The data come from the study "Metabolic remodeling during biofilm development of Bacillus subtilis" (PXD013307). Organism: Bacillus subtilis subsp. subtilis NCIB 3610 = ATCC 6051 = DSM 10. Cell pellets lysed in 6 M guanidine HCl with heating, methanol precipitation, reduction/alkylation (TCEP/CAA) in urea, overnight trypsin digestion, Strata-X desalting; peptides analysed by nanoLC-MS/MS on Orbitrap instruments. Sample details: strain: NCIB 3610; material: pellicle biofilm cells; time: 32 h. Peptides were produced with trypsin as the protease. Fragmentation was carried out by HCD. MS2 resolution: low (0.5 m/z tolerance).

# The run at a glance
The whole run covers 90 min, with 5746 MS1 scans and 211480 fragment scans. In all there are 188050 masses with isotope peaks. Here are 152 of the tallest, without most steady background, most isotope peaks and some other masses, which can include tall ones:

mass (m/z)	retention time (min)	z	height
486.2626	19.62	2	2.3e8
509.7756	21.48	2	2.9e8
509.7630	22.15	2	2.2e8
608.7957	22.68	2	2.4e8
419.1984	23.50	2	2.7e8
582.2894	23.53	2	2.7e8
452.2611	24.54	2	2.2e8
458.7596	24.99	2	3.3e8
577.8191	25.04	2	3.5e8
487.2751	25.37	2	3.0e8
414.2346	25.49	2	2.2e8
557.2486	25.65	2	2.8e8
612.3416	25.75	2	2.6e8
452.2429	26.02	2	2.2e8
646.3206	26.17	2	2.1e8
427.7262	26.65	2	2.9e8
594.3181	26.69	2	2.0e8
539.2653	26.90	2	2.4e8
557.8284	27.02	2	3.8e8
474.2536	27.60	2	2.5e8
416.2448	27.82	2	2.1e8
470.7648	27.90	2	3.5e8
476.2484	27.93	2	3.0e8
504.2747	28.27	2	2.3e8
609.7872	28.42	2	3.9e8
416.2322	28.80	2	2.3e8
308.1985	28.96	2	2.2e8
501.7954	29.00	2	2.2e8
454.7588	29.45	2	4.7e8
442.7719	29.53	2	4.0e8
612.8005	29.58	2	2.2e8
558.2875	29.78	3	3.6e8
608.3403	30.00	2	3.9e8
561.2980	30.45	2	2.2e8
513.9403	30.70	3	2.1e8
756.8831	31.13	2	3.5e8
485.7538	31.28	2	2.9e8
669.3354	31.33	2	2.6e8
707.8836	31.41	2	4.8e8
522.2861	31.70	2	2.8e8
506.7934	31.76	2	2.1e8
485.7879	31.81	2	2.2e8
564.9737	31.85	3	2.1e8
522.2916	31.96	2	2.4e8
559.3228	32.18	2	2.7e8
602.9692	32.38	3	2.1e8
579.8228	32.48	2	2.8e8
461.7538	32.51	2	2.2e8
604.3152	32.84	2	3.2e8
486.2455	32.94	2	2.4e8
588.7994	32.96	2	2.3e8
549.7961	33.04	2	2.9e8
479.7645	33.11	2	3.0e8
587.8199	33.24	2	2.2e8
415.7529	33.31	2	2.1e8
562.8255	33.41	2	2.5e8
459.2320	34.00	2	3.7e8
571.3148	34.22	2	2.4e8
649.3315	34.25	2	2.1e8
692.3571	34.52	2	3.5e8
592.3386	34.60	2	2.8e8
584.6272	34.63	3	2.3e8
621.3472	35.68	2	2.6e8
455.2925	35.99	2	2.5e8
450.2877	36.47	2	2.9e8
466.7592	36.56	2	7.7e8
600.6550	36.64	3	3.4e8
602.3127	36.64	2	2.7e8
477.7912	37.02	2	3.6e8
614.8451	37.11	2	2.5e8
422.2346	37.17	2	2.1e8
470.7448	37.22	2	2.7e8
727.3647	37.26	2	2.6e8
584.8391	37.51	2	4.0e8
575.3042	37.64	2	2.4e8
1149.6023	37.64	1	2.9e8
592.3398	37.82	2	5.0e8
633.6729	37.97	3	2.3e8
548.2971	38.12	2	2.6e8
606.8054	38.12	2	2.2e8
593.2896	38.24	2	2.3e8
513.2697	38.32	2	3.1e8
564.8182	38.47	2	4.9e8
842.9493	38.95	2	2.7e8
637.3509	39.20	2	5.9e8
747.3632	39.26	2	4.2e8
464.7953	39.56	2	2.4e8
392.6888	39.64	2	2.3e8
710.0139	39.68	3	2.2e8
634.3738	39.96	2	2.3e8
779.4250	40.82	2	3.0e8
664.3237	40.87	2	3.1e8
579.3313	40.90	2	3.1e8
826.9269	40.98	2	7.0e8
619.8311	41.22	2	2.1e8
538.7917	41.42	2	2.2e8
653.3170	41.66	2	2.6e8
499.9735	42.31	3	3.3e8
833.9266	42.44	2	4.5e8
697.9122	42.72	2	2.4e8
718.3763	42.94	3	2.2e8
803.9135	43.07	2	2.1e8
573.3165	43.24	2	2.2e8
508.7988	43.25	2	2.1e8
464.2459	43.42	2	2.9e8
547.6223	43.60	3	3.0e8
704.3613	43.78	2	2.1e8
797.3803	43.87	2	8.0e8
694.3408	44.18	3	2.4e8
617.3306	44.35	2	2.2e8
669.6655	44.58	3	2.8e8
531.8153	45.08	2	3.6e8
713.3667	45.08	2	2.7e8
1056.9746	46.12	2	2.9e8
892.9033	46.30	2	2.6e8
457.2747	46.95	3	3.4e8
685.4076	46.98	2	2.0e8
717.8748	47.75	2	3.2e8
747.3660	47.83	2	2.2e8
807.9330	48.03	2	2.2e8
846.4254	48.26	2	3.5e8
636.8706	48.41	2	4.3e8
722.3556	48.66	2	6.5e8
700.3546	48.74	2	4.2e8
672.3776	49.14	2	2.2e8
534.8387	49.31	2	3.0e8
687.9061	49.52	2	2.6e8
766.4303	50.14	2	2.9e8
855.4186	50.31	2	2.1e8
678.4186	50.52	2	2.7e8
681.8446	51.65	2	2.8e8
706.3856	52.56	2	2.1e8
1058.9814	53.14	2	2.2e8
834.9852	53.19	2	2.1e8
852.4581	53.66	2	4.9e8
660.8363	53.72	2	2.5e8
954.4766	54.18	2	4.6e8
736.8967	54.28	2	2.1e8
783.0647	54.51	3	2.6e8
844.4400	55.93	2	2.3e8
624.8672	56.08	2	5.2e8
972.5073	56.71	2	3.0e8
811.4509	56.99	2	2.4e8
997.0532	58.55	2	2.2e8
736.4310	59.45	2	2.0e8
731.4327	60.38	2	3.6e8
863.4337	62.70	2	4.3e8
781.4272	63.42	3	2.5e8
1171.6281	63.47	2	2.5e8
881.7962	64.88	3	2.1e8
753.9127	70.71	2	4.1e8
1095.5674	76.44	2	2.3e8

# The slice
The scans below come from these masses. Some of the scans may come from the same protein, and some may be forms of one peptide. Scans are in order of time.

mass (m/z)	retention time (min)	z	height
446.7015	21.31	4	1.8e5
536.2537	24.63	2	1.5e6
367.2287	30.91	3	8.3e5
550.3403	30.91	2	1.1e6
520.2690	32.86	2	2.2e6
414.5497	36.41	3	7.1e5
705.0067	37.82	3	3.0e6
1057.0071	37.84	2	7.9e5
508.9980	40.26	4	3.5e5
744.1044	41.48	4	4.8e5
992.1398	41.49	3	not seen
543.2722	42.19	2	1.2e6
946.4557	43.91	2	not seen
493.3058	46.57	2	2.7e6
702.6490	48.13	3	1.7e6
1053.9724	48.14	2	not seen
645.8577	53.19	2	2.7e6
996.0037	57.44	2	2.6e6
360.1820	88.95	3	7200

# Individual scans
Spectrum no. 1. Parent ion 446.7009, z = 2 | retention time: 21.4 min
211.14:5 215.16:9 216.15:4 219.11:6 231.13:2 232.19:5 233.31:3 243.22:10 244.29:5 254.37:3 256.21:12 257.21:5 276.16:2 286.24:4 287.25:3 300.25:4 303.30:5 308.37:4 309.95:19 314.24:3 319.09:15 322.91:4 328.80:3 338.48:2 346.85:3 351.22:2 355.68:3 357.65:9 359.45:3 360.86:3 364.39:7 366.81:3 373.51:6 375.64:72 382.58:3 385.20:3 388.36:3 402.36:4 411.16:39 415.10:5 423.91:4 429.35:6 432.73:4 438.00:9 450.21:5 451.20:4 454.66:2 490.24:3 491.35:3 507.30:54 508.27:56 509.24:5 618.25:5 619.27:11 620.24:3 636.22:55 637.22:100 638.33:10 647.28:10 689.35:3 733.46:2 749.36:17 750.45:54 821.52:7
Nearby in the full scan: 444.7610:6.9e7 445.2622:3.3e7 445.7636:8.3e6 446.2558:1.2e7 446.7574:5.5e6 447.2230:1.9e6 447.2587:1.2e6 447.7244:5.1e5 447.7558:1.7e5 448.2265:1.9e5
Best match: none found

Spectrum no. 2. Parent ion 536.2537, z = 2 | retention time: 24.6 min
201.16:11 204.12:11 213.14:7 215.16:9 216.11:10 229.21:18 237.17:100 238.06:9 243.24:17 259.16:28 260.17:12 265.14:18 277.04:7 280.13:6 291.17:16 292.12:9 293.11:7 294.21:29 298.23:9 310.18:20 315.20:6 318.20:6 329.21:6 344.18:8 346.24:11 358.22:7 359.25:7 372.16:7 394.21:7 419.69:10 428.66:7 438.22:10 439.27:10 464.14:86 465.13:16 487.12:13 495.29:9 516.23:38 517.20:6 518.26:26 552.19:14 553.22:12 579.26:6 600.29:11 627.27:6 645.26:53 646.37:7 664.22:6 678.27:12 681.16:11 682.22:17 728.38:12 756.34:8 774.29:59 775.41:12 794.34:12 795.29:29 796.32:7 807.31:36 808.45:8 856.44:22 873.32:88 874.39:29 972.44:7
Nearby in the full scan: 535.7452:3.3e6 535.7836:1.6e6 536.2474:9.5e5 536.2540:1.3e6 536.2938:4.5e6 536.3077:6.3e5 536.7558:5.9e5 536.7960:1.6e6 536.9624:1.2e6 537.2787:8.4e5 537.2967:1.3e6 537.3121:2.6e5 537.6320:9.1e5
Best match: TYEVDPGYK
ID confidence: high
Fragment matches:
- 310.18: y2
- 464.14: y4
- 579.26: y5
- 678.27: y6
- 807.31: y7
- 265.14: b2
- 394.21: b3
- 237.17: a2
- 465.13: y4 iso1
- 808.45: y7 iso1

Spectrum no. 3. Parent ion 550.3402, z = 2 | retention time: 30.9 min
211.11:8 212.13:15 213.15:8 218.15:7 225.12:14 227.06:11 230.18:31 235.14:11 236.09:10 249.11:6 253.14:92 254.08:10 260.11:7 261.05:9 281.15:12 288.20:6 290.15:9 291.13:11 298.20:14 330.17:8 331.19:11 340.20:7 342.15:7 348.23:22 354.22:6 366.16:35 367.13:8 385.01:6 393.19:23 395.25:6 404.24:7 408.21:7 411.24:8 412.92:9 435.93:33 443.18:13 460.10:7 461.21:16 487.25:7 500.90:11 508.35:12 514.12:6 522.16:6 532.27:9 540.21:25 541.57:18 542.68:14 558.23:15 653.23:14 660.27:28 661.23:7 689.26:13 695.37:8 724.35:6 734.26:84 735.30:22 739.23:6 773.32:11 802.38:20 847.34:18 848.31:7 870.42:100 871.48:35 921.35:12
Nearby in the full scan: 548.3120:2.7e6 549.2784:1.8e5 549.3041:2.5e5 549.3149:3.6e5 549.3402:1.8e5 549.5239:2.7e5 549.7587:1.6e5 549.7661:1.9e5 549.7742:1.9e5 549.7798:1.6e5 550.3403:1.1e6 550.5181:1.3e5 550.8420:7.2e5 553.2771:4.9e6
Best match: TKPISLEIAK
ID confidence: high
Fragment matches:
- 218.15: y2
- 331.19: y3
- 460.10: y4
- 660.27: y6
- 773.32: y7
- 870.42: y8
- 435.93: y8²⁺
- 230.18: b2
- 443.18: y4-NH3
- 212.13: b2-H2O
- 541.57: parent-H2O²⁺
- 661.23: y6 iso1
- 871.48: y8 iso1

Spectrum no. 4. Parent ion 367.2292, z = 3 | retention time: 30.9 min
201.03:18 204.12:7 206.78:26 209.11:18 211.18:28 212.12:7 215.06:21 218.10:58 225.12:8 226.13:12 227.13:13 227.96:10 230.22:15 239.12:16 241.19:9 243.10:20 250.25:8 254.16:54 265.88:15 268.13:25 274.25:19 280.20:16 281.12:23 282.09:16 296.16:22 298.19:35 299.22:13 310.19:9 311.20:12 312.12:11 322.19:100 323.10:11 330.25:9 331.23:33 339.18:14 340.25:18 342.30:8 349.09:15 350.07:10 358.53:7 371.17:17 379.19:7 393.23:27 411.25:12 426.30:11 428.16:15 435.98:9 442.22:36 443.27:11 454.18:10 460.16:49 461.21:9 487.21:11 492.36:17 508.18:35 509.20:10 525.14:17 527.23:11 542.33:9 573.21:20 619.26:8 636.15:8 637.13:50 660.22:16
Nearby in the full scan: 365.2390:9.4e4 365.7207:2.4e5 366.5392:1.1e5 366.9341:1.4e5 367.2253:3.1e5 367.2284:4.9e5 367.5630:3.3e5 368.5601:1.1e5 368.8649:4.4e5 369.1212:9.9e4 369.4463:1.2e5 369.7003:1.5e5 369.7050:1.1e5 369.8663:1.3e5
The same neutral mass as scan 3, in a different charge state and at about the same time. Shared peaks include scan 3's b2, y2, y3, y4, y6 and y8²⁺.
Best match: TKPISLEIAK
ID confidence: high
Fragment matches:
- 218.10: y2
- 331.23: y3
- 460.16: y4
- 573.21: y5
- 660.22: y6
- 435.98: y8²⁺
- 230.22: b2
- 527.23: b5
- 442.22: b8²⁺ or y4-H2O
- 461.21: y4 iso1

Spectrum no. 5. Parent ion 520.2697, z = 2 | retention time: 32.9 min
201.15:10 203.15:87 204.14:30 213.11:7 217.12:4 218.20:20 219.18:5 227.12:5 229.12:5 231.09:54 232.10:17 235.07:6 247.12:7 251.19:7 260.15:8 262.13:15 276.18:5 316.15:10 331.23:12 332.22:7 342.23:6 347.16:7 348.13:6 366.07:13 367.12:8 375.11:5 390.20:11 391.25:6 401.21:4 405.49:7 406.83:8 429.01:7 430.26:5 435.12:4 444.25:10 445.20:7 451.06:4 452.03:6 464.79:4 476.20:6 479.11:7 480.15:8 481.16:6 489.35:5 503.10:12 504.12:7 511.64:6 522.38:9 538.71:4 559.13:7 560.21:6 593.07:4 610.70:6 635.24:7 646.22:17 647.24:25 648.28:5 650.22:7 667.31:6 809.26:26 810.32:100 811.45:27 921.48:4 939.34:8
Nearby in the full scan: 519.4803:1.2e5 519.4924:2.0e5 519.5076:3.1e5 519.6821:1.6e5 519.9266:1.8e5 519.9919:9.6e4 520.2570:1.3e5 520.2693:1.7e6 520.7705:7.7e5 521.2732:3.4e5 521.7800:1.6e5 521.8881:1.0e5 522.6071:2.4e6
Best match: TEYSDLLAK
ID confidence: high
Fragment matches:
- 218.20: y2
- 331.23: y3
- 444.25: y4
- 646.22: y6
- 809.26: y7
- 231.09: b2
- 201.15: y2-NH3
- 921.48: y8-NH3
- 213.11: b2-H2O
- 203.15: a2
- 366.07: a3

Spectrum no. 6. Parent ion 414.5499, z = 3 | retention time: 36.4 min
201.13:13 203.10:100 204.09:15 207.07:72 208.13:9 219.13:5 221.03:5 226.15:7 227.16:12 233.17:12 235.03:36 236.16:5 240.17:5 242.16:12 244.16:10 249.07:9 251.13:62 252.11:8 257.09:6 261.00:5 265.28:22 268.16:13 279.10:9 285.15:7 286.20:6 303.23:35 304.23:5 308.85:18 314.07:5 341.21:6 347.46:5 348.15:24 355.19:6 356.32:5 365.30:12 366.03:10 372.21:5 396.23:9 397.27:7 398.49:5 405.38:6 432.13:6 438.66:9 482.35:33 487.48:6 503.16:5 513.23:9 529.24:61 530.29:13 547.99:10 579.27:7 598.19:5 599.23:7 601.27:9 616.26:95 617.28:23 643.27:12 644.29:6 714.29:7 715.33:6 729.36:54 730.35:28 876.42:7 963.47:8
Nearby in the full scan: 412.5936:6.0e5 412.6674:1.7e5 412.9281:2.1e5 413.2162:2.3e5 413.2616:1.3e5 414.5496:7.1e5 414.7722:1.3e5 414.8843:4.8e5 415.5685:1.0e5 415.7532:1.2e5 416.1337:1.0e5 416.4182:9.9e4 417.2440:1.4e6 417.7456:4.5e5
Best match: FMSFISPEKR
ID confidence: high
Fragment matches:
- 303.23: y2
- 432.13: y3
- 529.24: y4
- 265.28: y4²⁺
- 616.26: y5
- 308.85: y5²⁺
- 729.36: y6
- 365.30: y6²⁺
- 876.42: y7
- 438.66: y7²⁺
- 963.47: y8
- 482.35: y8²⁺
- 547.99: y9²⁺
- 279.10: b2
- 366.03: b3
- 513.23: b4
- 285.15: y2-H2O
- 599.23: y5-NH3
- 261.00: b2-H2O
- 251.13: a2
- 348.15: b6-H2O²⁺ or b3-H2O
- 530.29: y4 iso1
- 617.28: y5 iso1
- 730.35: y6 iso1

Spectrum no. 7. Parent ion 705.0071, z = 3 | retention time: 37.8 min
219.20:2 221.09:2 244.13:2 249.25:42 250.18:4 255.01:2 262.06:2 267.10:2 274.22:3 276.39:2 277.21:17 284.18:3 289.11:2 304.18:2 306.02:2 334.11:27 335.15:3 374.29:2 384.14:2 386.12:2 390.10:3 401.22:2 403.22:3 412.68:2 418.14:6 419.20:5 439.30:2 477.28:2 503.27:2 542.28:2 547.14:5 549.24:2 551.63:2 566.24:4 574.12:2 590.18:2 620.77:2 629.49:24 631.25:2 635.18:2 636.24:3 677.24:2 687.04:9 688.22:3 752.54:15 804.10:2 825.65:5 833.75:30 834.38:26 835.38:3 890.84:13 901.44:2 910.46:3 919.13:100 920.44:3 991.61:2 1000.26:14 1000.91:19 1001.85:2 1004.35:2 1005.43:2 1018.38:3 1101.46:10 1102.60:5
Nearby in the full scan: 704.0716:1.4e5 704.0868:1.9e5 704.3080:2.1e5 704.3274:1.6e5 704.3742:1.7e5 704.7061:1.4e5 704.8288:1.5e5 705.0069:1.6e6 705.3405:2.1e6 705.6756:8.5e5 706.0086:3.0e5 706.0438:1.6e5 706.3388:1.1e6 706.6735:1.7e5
Best match: IYGIYMDRPLSQEENER
ID confidence: high
Fragment matches:
- 418.14: y3
- 547.14: y4
- 274.22: y4²⁺
- 1101.46: y9
- 629.49: y10²⁺
- 687.04: y11²⁺
- 752.54: y12²⁺
- 833.75: y13²⁺
- 890.84: y14²⁺
- 919.13: y15²⁺
- 1000.91: y16²⁺
- 277.21: b2
- 334.11: b3
- 249.25: a2
- 1102.60: y9 iso1

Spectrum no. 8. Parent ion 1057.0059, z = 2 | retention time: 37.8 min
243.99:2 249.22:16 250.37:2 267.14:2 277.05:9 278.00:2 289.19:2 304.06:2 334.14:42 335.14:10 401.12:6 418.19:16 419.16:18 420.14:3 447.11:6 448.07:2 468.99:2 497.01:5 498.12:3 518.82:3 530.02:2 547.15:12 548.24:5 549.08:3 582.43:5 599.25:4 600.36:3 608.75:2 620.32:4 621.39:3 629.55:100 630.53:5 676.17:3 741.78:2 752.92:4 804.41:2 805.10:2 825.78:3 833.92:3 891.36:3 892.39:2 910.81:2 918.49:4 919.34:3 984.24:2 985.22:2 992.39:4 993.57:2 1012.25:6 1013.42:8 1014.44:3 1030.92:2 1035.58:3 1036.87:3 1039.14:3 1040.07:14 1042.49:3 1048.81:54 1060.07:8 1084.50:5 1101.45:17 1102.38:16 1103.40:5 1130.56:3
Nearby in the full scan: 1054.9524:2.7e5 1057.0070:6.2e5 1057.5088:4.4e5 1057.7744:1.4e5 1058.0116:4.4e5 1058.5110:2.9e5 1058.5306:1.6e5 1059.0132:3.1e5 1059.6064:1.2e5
Same neutral mass as scan 7, at another charge and at about the same time. The peaks in common include scan 7's b2, b3, y3, y4, y9 and y10²⁺.
Best match: IYGIYMDRPLSQEENER
ID confidence: high
Fragment matches:
- 304.06: y2
- 418.19: y3
- 547.15: y4
- 676.17: y5
- 804.41: y6
- 891.36: y7
- 1101.45: y9
- 629.55: y10²⁺
- 277.05: b2
- 334.14: b3
- 447.11: b4
- 401.12: y3-NH3
- 1084.50: y9-NH3
- 249.22: a2
- 419.16: a4
- 1048.81: parent-NH3²⁺
- 448.07: b4 iso1
- 548.24: y4 iso1
- 892.39: y7 iso1

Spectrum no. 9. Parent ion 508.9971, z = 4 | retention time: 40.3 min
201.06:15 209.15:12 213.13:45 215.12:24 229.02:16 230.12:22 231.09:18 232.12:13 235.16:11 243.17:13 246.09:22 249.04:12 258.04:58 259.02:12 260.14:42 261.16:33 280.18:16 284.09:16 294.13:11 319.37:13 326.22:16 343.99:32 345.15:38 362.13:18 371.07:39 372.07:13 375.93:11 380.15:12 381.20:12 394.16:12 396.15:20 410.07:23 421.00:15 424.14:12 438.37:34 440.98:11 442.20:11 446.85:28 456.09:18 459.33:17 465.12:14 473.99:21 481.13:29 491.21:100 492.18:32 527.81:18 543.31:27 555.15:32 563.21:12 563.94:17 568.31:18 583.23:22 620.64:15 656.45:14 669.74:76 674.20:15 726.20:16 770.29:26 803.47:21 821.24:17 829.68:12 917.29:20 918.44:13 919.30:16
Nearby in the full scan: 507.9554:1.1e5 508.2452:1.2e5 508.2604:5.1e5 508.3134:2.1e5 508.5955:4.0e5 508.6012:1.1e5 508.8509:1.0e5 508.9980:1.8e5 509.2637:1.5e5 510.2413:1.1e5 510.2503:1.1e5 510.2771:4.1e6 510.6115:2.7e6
Best match: PC(+57.02)IPDLPDAHFNISHSGR
ID confidence: high
Fragment matches:
- 232.12: y2
- 456.09: y4
- 543.31: y5
- 770.29: y7
- 917.29: y8
- 459.33: y8²⁺
- 527.81: y9²⁺
- 563.21: y10²⁺
- 669.74: y12²⁺
- 258.04: b2
- 371.07: b3
- 583.23: b5
- 555.15: y15³⁺ or a5
- 372.07: b3 iso1
- 918.44: y8 iso1

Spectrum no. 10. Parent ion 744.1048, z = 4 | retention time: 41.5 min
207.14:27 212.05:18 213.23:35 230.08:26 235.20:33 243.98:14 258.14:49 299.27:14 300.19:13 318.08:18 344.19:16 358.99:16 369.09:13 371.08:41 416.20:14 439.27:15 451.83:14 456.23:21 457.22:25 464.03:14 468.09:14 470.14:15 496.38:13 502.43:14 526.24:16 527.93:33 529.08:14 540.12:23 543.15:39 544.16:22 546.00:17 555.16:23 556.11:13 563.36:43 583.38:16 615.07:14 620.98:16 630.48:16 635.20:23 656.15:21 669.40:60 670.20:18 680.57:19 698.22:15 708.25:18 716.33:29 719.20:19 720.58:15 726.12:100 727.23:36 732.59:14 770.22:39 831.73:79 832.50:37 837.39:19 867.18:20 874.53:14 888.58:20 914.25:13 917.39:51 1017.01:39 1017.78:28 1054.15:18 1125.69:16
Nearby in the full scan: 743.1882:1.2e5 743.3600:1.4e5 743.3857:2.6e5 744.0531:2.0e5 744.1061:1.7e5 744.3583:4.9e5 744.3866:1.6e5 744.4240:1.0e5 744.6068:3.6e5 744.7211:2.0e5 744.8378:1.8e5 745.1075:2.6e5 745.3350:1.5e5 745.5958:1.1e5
Against scan 9, the neutral mass is about 940.43 Da heavier. Recurring here: scan 9's y4, y5, y7, y8, y9²⁺, y10²⁺ and y12²⁺.
Best match: FSTQEYGKPC(+57.02)IPDLPDAHFNISHSGR
ID confidence: high
Fragment matches:
- 456.23: y4
- 543.15: y5
- 770.22: y7
- 917.39: y8
- 527.93: y9²⁺
- 1125.69: y10
- 563.36: y10²⁺
- 620.98: y11²⁺
- 669.40: y12²⁺
- 726.12: y13²⁺
- 831.73: y15²⁺
- 555.16: y15³⁺
- 888.58: y16²⁺
- 1017.01: y18²⁺
- 235.20: b2
- 464.03: b4
- 526.24: y5-NH3
- 318.08: b3-H2O
- 207.14: a2
- 656.15: y6 or b11²⁺

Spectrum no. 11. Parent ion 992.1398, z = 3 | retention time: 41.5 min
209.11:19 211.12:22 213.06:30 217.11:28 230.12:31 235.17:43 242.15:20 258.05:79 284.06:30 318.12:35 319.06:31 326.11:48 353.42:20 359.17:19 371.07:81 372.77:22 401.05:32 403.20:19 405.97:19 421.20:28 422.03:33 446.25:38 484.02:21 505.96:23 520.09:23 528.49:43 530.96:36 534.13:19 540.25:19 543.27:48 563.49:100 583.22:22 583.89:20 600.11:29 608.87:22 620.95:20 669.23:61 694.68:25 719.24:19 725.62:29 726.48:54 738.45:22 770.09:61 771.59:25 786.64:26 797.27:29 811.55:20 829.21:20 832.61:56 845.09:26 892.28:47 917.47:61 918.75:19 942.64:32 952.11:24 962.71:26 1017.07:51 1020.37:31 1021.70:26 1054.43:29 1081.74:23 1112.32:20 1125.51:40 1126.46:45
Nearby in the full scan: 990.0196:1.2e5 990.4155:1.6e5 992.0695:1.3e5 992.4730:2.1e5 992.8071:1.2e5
Best match: FSTQEYGKPC(+57.02)IPDLPDAHFNISHSGR as its M+1 isotope
ID confidence: high
Fragment matches:
- 543.27: y5
- 770.09: y7
- 917.47: y8
- 1054.43: y9
- 1125.51: y10
- 563.49: y10²⁺
- 620.95: y11²⁺
- 1017.07: y18²⁺
- 235.17: b2
- 217.11: b2-H2O
- 318.12: b3-H2O

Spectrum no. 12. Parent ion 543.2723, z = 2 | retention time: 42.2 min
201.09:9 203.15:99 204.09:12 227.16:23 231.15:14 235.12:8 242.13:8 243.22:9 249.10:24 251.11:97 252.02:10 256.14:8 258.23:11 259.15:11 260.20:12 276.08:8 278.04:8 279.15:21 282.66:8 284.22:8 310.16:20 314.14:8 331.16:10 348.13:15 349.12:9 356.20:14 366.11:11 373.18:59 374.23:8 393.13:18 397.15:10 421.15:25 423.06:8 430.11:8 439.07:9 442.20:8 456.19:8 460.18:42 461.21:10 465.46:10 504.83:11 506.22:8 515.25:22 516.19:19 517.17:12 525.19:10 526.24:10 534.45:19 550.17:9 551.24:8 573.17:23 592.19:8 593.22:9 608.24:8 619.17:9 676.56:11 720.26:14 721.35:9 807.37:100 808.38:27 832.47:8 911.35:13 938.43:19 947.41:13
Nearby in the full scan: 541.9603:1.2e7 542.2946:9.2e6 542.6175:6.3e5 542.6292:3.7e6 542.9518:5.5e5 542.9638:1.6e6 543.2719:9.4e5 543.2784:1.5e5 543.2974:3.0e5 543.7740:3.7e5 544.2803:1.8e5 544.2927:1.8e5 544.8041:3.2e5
Against scan 6, this peptide measures about 156.10 Da lighter. The peaks in common include that scan's b2 and b3. Moved by the same mass: that scan's y3 to 276.08 (y2 here), y4 to 373.18 (y3 here), y5 to 460.18 (y4 here), y6 to 573.17 (y5 here), y7 to 720.26 (y6 here).
Best match: FMSFISPEK
ID confidence: high
Fragment matches:
- 276.08: y2
- 373.18: y3
- 460.18: y4
- 573.17: y5
- 720.26: y6
- 807.37: y7
- 938.43: y8
- 279.15: b2
- 366.11: b3
- 442.20: y4-H2O
- 278.04: y5-H2O²⁺
- 348.13: b3-H2O
- 608.24: b5-H2O
- 251.11: a2
- 534.45: parent-H2O²⁺
- 374.23: y3 iso1
- 461.21: y4 iso1
- 721.35: y6 iso1
- 808.38: y7 iso1

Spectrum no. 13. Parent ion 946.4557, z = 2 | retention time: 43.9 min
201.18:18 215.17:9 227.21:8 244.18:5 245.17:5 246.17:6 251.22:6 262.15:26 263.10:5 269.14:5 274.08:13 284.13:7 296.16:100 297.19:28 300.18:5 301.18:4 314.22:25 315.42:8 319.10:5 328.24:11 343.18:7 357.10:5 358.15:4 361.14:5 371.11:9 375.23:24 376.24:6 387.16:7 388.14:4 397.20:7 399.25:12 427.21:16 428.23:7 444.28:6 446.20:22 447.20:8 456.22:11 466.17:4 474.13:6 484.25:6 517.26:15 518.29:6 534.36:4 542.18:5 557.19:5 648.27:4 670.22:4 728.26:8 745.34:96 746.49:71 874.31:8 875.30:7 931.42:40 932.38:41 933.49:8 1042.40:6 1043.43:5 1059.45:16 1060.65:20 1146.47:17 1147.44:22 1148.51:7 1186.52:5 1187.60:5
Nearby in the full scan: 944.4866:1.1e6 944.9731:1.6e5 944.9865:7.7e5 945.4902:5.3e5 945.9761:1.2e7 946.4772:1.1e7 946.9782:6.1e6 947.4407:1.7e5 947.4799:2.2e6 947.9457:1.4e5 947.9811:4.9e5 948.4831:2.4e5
Best match: no reliable match

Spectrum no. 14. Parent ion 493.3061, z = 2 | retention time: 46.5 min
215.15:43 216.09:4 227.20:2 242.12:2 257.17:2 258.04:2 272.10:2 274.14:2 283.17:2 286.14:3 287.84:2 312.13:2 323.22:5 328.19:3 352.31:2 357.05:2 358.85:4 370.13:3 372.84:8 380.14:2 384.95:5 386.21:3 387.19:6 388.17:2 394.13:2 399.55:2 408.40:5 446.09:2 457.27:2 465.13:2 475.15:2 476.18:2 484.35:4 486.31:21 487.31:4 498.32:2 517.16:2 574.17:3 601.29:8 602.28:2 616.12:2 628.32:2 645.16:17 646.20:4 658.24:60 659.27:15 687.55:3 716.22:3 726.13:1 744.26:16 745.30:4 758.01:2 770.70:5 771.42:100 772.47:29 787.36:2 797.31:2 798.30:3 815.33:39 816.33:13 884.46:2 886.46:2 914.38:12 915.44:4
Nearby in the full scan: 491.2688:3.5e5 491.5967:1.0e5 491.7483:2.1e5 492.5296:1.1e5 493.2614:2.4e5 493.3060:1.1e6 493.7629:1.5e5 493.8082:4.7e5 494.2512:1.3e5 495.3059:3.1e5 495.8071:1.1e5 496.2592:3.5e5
Best match: TLLGDVLVR
ID confidence: high
Fragment matches:
- 274.14: y2
- 387.19: y3
- 486.31: y4
- 601.29: y5
- 658.24: y6
- 771.42: y7
- 386.21: y7²⁺
- 215.15: b2
- 328.19: b3
- 370.13: y3-NH3
- 484.35: parent-H2O²⁺
- 388.17: y3 iso1
- 487.31: y4 iso1
- 602.28: y5 iso1
- 659.27: y6 iso1
- 772.47: y7 iso1

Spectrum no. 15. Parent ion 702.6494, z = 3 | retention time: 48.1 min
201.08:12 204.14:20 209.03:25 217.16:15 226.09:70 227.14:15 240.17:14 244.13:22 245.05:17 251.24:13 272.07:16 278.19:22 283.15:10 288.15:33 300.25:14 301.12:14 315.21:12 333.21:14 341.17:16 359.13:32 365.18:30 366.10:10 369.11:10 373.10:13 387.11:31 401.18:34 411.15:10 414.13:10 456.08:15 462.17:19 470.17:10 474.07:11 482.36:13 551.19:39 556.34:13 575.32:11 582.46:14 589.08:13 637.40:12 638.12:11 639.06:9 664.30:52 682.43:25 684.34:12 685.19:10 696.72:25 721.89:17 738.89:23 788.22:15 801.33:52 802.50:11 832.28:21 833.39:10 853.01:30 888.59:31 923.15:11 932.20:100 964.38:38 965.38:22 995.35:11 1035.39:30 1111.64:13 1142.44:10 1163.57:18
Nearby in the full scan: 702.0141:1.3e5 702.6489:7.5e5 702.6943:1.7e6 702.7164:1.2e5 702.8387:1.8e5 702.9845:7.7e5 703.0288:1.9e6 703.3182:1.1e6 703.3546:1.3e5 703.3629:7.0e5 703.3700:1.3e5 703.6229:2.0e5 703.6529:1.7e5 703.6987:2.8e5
Best match: DKDEQTDYFYHLWSMK
ID confidence: high
Fragment matches:
- 278.19: y2
- 365.18: y3
- 551.19: y4
- 664.30: y5
- 801.33: y6
- 401.18: y6²⁺
- 964.38: y7
- 556.34: y8²⁺
- 932.20: y14²⁺
- 244.13: b2
- 359.13: b3
- 832.28: b7
- 995.35: b8
- 1142.44: b9
- 721.89: b11²⁺
- 226.09: b2-H2O
- 470.17: b4-H2O
- 696.72: parent-H2O³⁺
- 366.10: y3 iso1
- 802.50: y6 iso1
- 833.39: b7 iso1
- 965.38: y7 iso1

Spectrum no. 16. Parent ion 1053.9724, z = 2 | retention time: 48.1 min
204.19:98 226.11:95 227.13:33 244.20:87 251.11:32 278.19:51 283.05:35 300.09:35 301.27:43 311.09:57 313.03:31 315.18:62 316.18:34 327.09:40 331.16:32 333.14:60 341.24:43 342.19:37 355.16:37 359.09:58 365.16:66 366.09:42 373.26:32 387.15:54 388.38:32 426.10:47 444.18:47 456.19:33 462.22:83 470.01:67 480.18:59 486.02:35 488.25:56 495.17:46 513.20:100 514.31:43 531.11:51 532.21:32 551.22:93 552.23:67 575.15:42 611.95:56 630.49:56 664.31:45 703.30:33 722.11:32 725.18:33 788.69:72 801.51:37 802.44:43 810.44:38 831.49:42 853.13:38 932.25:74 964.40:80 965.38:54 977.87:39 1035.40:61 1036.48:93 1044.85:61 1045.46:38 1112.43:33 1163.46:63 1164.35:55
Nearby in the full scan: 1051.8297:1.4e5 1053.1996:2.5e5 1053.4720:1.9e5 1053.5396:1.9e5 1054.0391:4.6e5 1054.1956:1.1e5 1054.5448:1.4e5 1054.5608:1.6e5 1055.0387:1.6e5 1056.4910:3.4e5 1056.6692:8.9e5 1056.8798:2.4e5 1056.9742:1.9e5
Best match: DKDEQTDYFYHLWSMK as its M+1 isotope
ID confidence: high
Fragment matches:
- 278.19: y2
- 365.16: y3
- 551.22: y4
- 664.31: y5
- 801.51: y6
- 964.40: y7
- 244.20: b2
- 359.09: b3
- 488.25: b4
- 226.11: b2-H2O
- 331.16: a3
- 965.38: y7 iso1

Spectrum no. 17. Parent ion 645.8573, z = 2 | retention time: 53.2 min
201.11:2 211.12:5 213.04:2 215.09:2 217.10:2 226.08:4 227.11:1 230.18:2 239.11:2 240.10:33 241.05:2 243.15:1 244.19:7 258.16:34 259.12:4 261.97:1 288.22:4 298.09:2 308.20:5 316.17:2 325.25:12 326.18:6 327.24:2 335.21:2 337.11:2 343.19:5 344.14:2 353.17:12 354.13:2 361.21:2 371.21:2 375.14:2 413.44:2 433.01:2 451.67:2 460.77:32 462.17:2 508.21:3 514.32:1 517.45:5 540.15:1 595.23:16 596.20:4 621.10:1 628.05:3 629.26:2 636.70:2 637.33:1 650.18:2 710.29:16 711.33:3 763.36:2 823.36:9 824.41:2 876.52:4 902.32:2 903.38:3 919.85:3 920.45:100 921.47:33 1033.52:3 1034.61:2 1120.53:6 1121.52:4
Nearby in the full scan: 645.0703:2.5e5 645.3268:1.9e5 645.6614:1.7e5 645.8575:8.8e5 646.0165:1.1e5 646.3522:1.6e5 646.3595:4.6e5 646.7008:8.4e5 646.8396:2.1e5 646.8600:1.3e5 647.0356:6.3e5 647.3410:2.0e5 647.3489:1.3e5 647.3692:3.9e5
Best match: GLSLPLDSFSVR
ID confidence: high
Fragment matches:
- 361.21: y3
- 508.21: y4
- 595.23: y5
- 710.29: y6
- 823.36: y7
- 920.45: y8
- 460.77: y8²⁺
- 1033.52: y9
- 517.45: y9²⁺
- 1120.53: y10
- 258.16: b3
- 371.21: b4
- 903.38: y8-NH3
- 240.10: b3-H2O
- 353.17: b4-H2O
- 596.20: y5 iso1
- 711.33: y6 iso1
- 824.41: y7 iso1
- 921.47: y8 iso1
- 1034.61: y9 iso1
- 1121.52: y10 iso1

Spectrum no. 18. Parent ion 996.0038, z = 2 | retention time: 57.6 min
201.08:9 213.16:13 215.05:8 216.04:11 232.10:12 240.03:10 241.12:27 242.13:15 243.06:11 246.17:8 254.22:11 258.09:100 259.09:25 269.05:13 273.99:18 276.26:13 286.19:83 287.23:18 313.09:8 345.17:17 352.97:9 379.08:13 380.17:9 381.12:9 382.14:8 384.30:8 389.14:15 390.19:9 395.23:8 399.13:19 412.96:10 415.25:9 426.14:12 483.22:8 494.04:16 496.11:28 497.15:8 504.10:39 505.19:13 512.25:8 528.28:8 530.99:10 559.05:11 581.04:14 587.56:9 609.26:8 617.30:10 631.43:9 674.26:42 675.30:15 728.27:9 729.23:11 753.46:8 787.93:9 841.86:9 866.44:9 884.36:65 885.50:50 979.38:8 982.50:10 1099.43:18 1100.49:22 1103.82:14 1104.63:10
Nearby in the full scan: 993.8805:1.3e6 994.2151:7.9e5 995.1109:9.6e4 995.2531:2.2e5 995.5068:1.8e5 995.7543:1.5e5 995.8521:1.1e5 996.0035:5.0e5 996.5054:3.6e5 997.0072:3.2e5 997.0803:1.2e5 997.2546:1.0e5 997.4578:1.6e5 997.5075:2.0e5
Best match: WVIC(+57.02)AFDSQPIGIDIEK
ID confidence: high
Fragment matches:
- 389.14: y3
- 504.10: y4
- 617.30: y5
- 674.26: y6
- 884.36: y8
- 1099.43: y10
- 286.19: b2
- 399.13: b3
- 559.05: b4
- 979.38: b8
- 866.44: y8-H2O
- 258.09: a2
- 505.19: y4 iso1
- 675.30: y6 iso1

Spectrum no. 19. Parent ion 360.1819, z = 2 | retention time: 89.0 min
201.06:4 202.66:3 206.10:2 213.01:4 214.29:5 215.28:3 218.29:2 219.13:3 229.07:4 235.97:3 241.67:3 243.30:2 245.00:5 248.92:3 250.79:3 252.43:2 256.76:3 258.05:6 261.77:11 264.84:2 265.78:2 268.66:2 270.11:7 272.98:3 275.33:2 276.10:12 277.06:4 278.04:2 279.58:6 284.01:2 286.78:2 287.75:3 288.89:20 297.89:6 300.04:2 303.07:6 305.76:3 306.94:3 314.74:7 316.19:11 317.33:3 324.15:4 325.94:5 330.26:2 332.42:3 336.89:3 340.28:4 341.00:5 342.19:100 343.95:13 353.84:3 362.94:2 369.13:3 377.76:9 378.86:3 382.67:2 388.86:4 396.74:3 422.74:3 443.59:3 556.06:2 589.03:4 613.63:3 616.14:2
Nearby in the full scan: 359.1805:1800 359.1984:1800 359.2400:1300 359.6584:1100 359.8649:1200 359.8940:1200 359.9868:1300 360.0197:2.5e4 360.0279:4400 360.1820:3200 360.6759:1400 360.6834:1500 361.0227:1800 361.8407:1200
Best match: no confident match

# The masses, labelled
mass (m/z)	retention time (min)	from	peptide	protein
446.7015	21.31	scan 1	not assigned	-
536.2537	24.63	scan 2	TYEVDPGYK	sfp (or a close relative)
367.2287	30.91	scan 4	TKPISLEIAK	sfp
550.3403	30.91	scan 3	TKPISLEIAK	sfp
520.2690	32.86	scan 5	TEYSDLLAK	sfp
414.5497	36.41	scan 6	FMSFISPEKR	sfp
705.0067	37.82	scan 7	IYGIYMDRPLSQEENER	sfp
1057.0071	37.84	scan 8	IYGIYMDRPLSQEENER	sfp
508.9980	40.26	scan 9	PC(+57.02)IPDLPDAHFNISHSGR	sfp
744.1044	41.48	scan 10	FSTQEYGKPC(+57.02)IPDLPDAHFNISHSGR	sfp
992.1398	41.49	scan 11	FSTQEYGKPC(+57.02)IPDLPDAHFNISHSGR as its M+1 isotope	sfp
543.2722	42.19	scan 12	FMSFISPEK	sfp
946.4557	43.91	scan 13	not assigned	-
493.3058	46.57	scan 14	TLLGDVLVR	sfp (or a close relative)
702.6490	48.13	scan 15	DKDEQTDYFYHLWSMK	sfp
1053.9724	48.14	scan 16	DKDEQTDYFYHLWSMK as its M+1 isotope	sfp
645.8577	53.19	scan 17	GLSLPLDSFSVR	sfp (or a close relative)
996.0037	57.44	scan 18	WVIC(+57.02)AFDSQPIGIDIEK	sfp
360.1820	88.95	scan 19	not assigned	-

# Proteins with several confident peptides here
- Scans 2, 3, 4, 5, 6, 7, 8, 9, 10, 11, 12, 14, 15, 16, 17 and 18: 12 peptides of 4'-phosphopantetheinyl transferase Sfp (sfp, P39135). These scans cover residues 3-29, 44-52, 68-120, 126-150, 160-171 and 193-201 of its 224 residues. 3 of the peptides could also come from a close relative.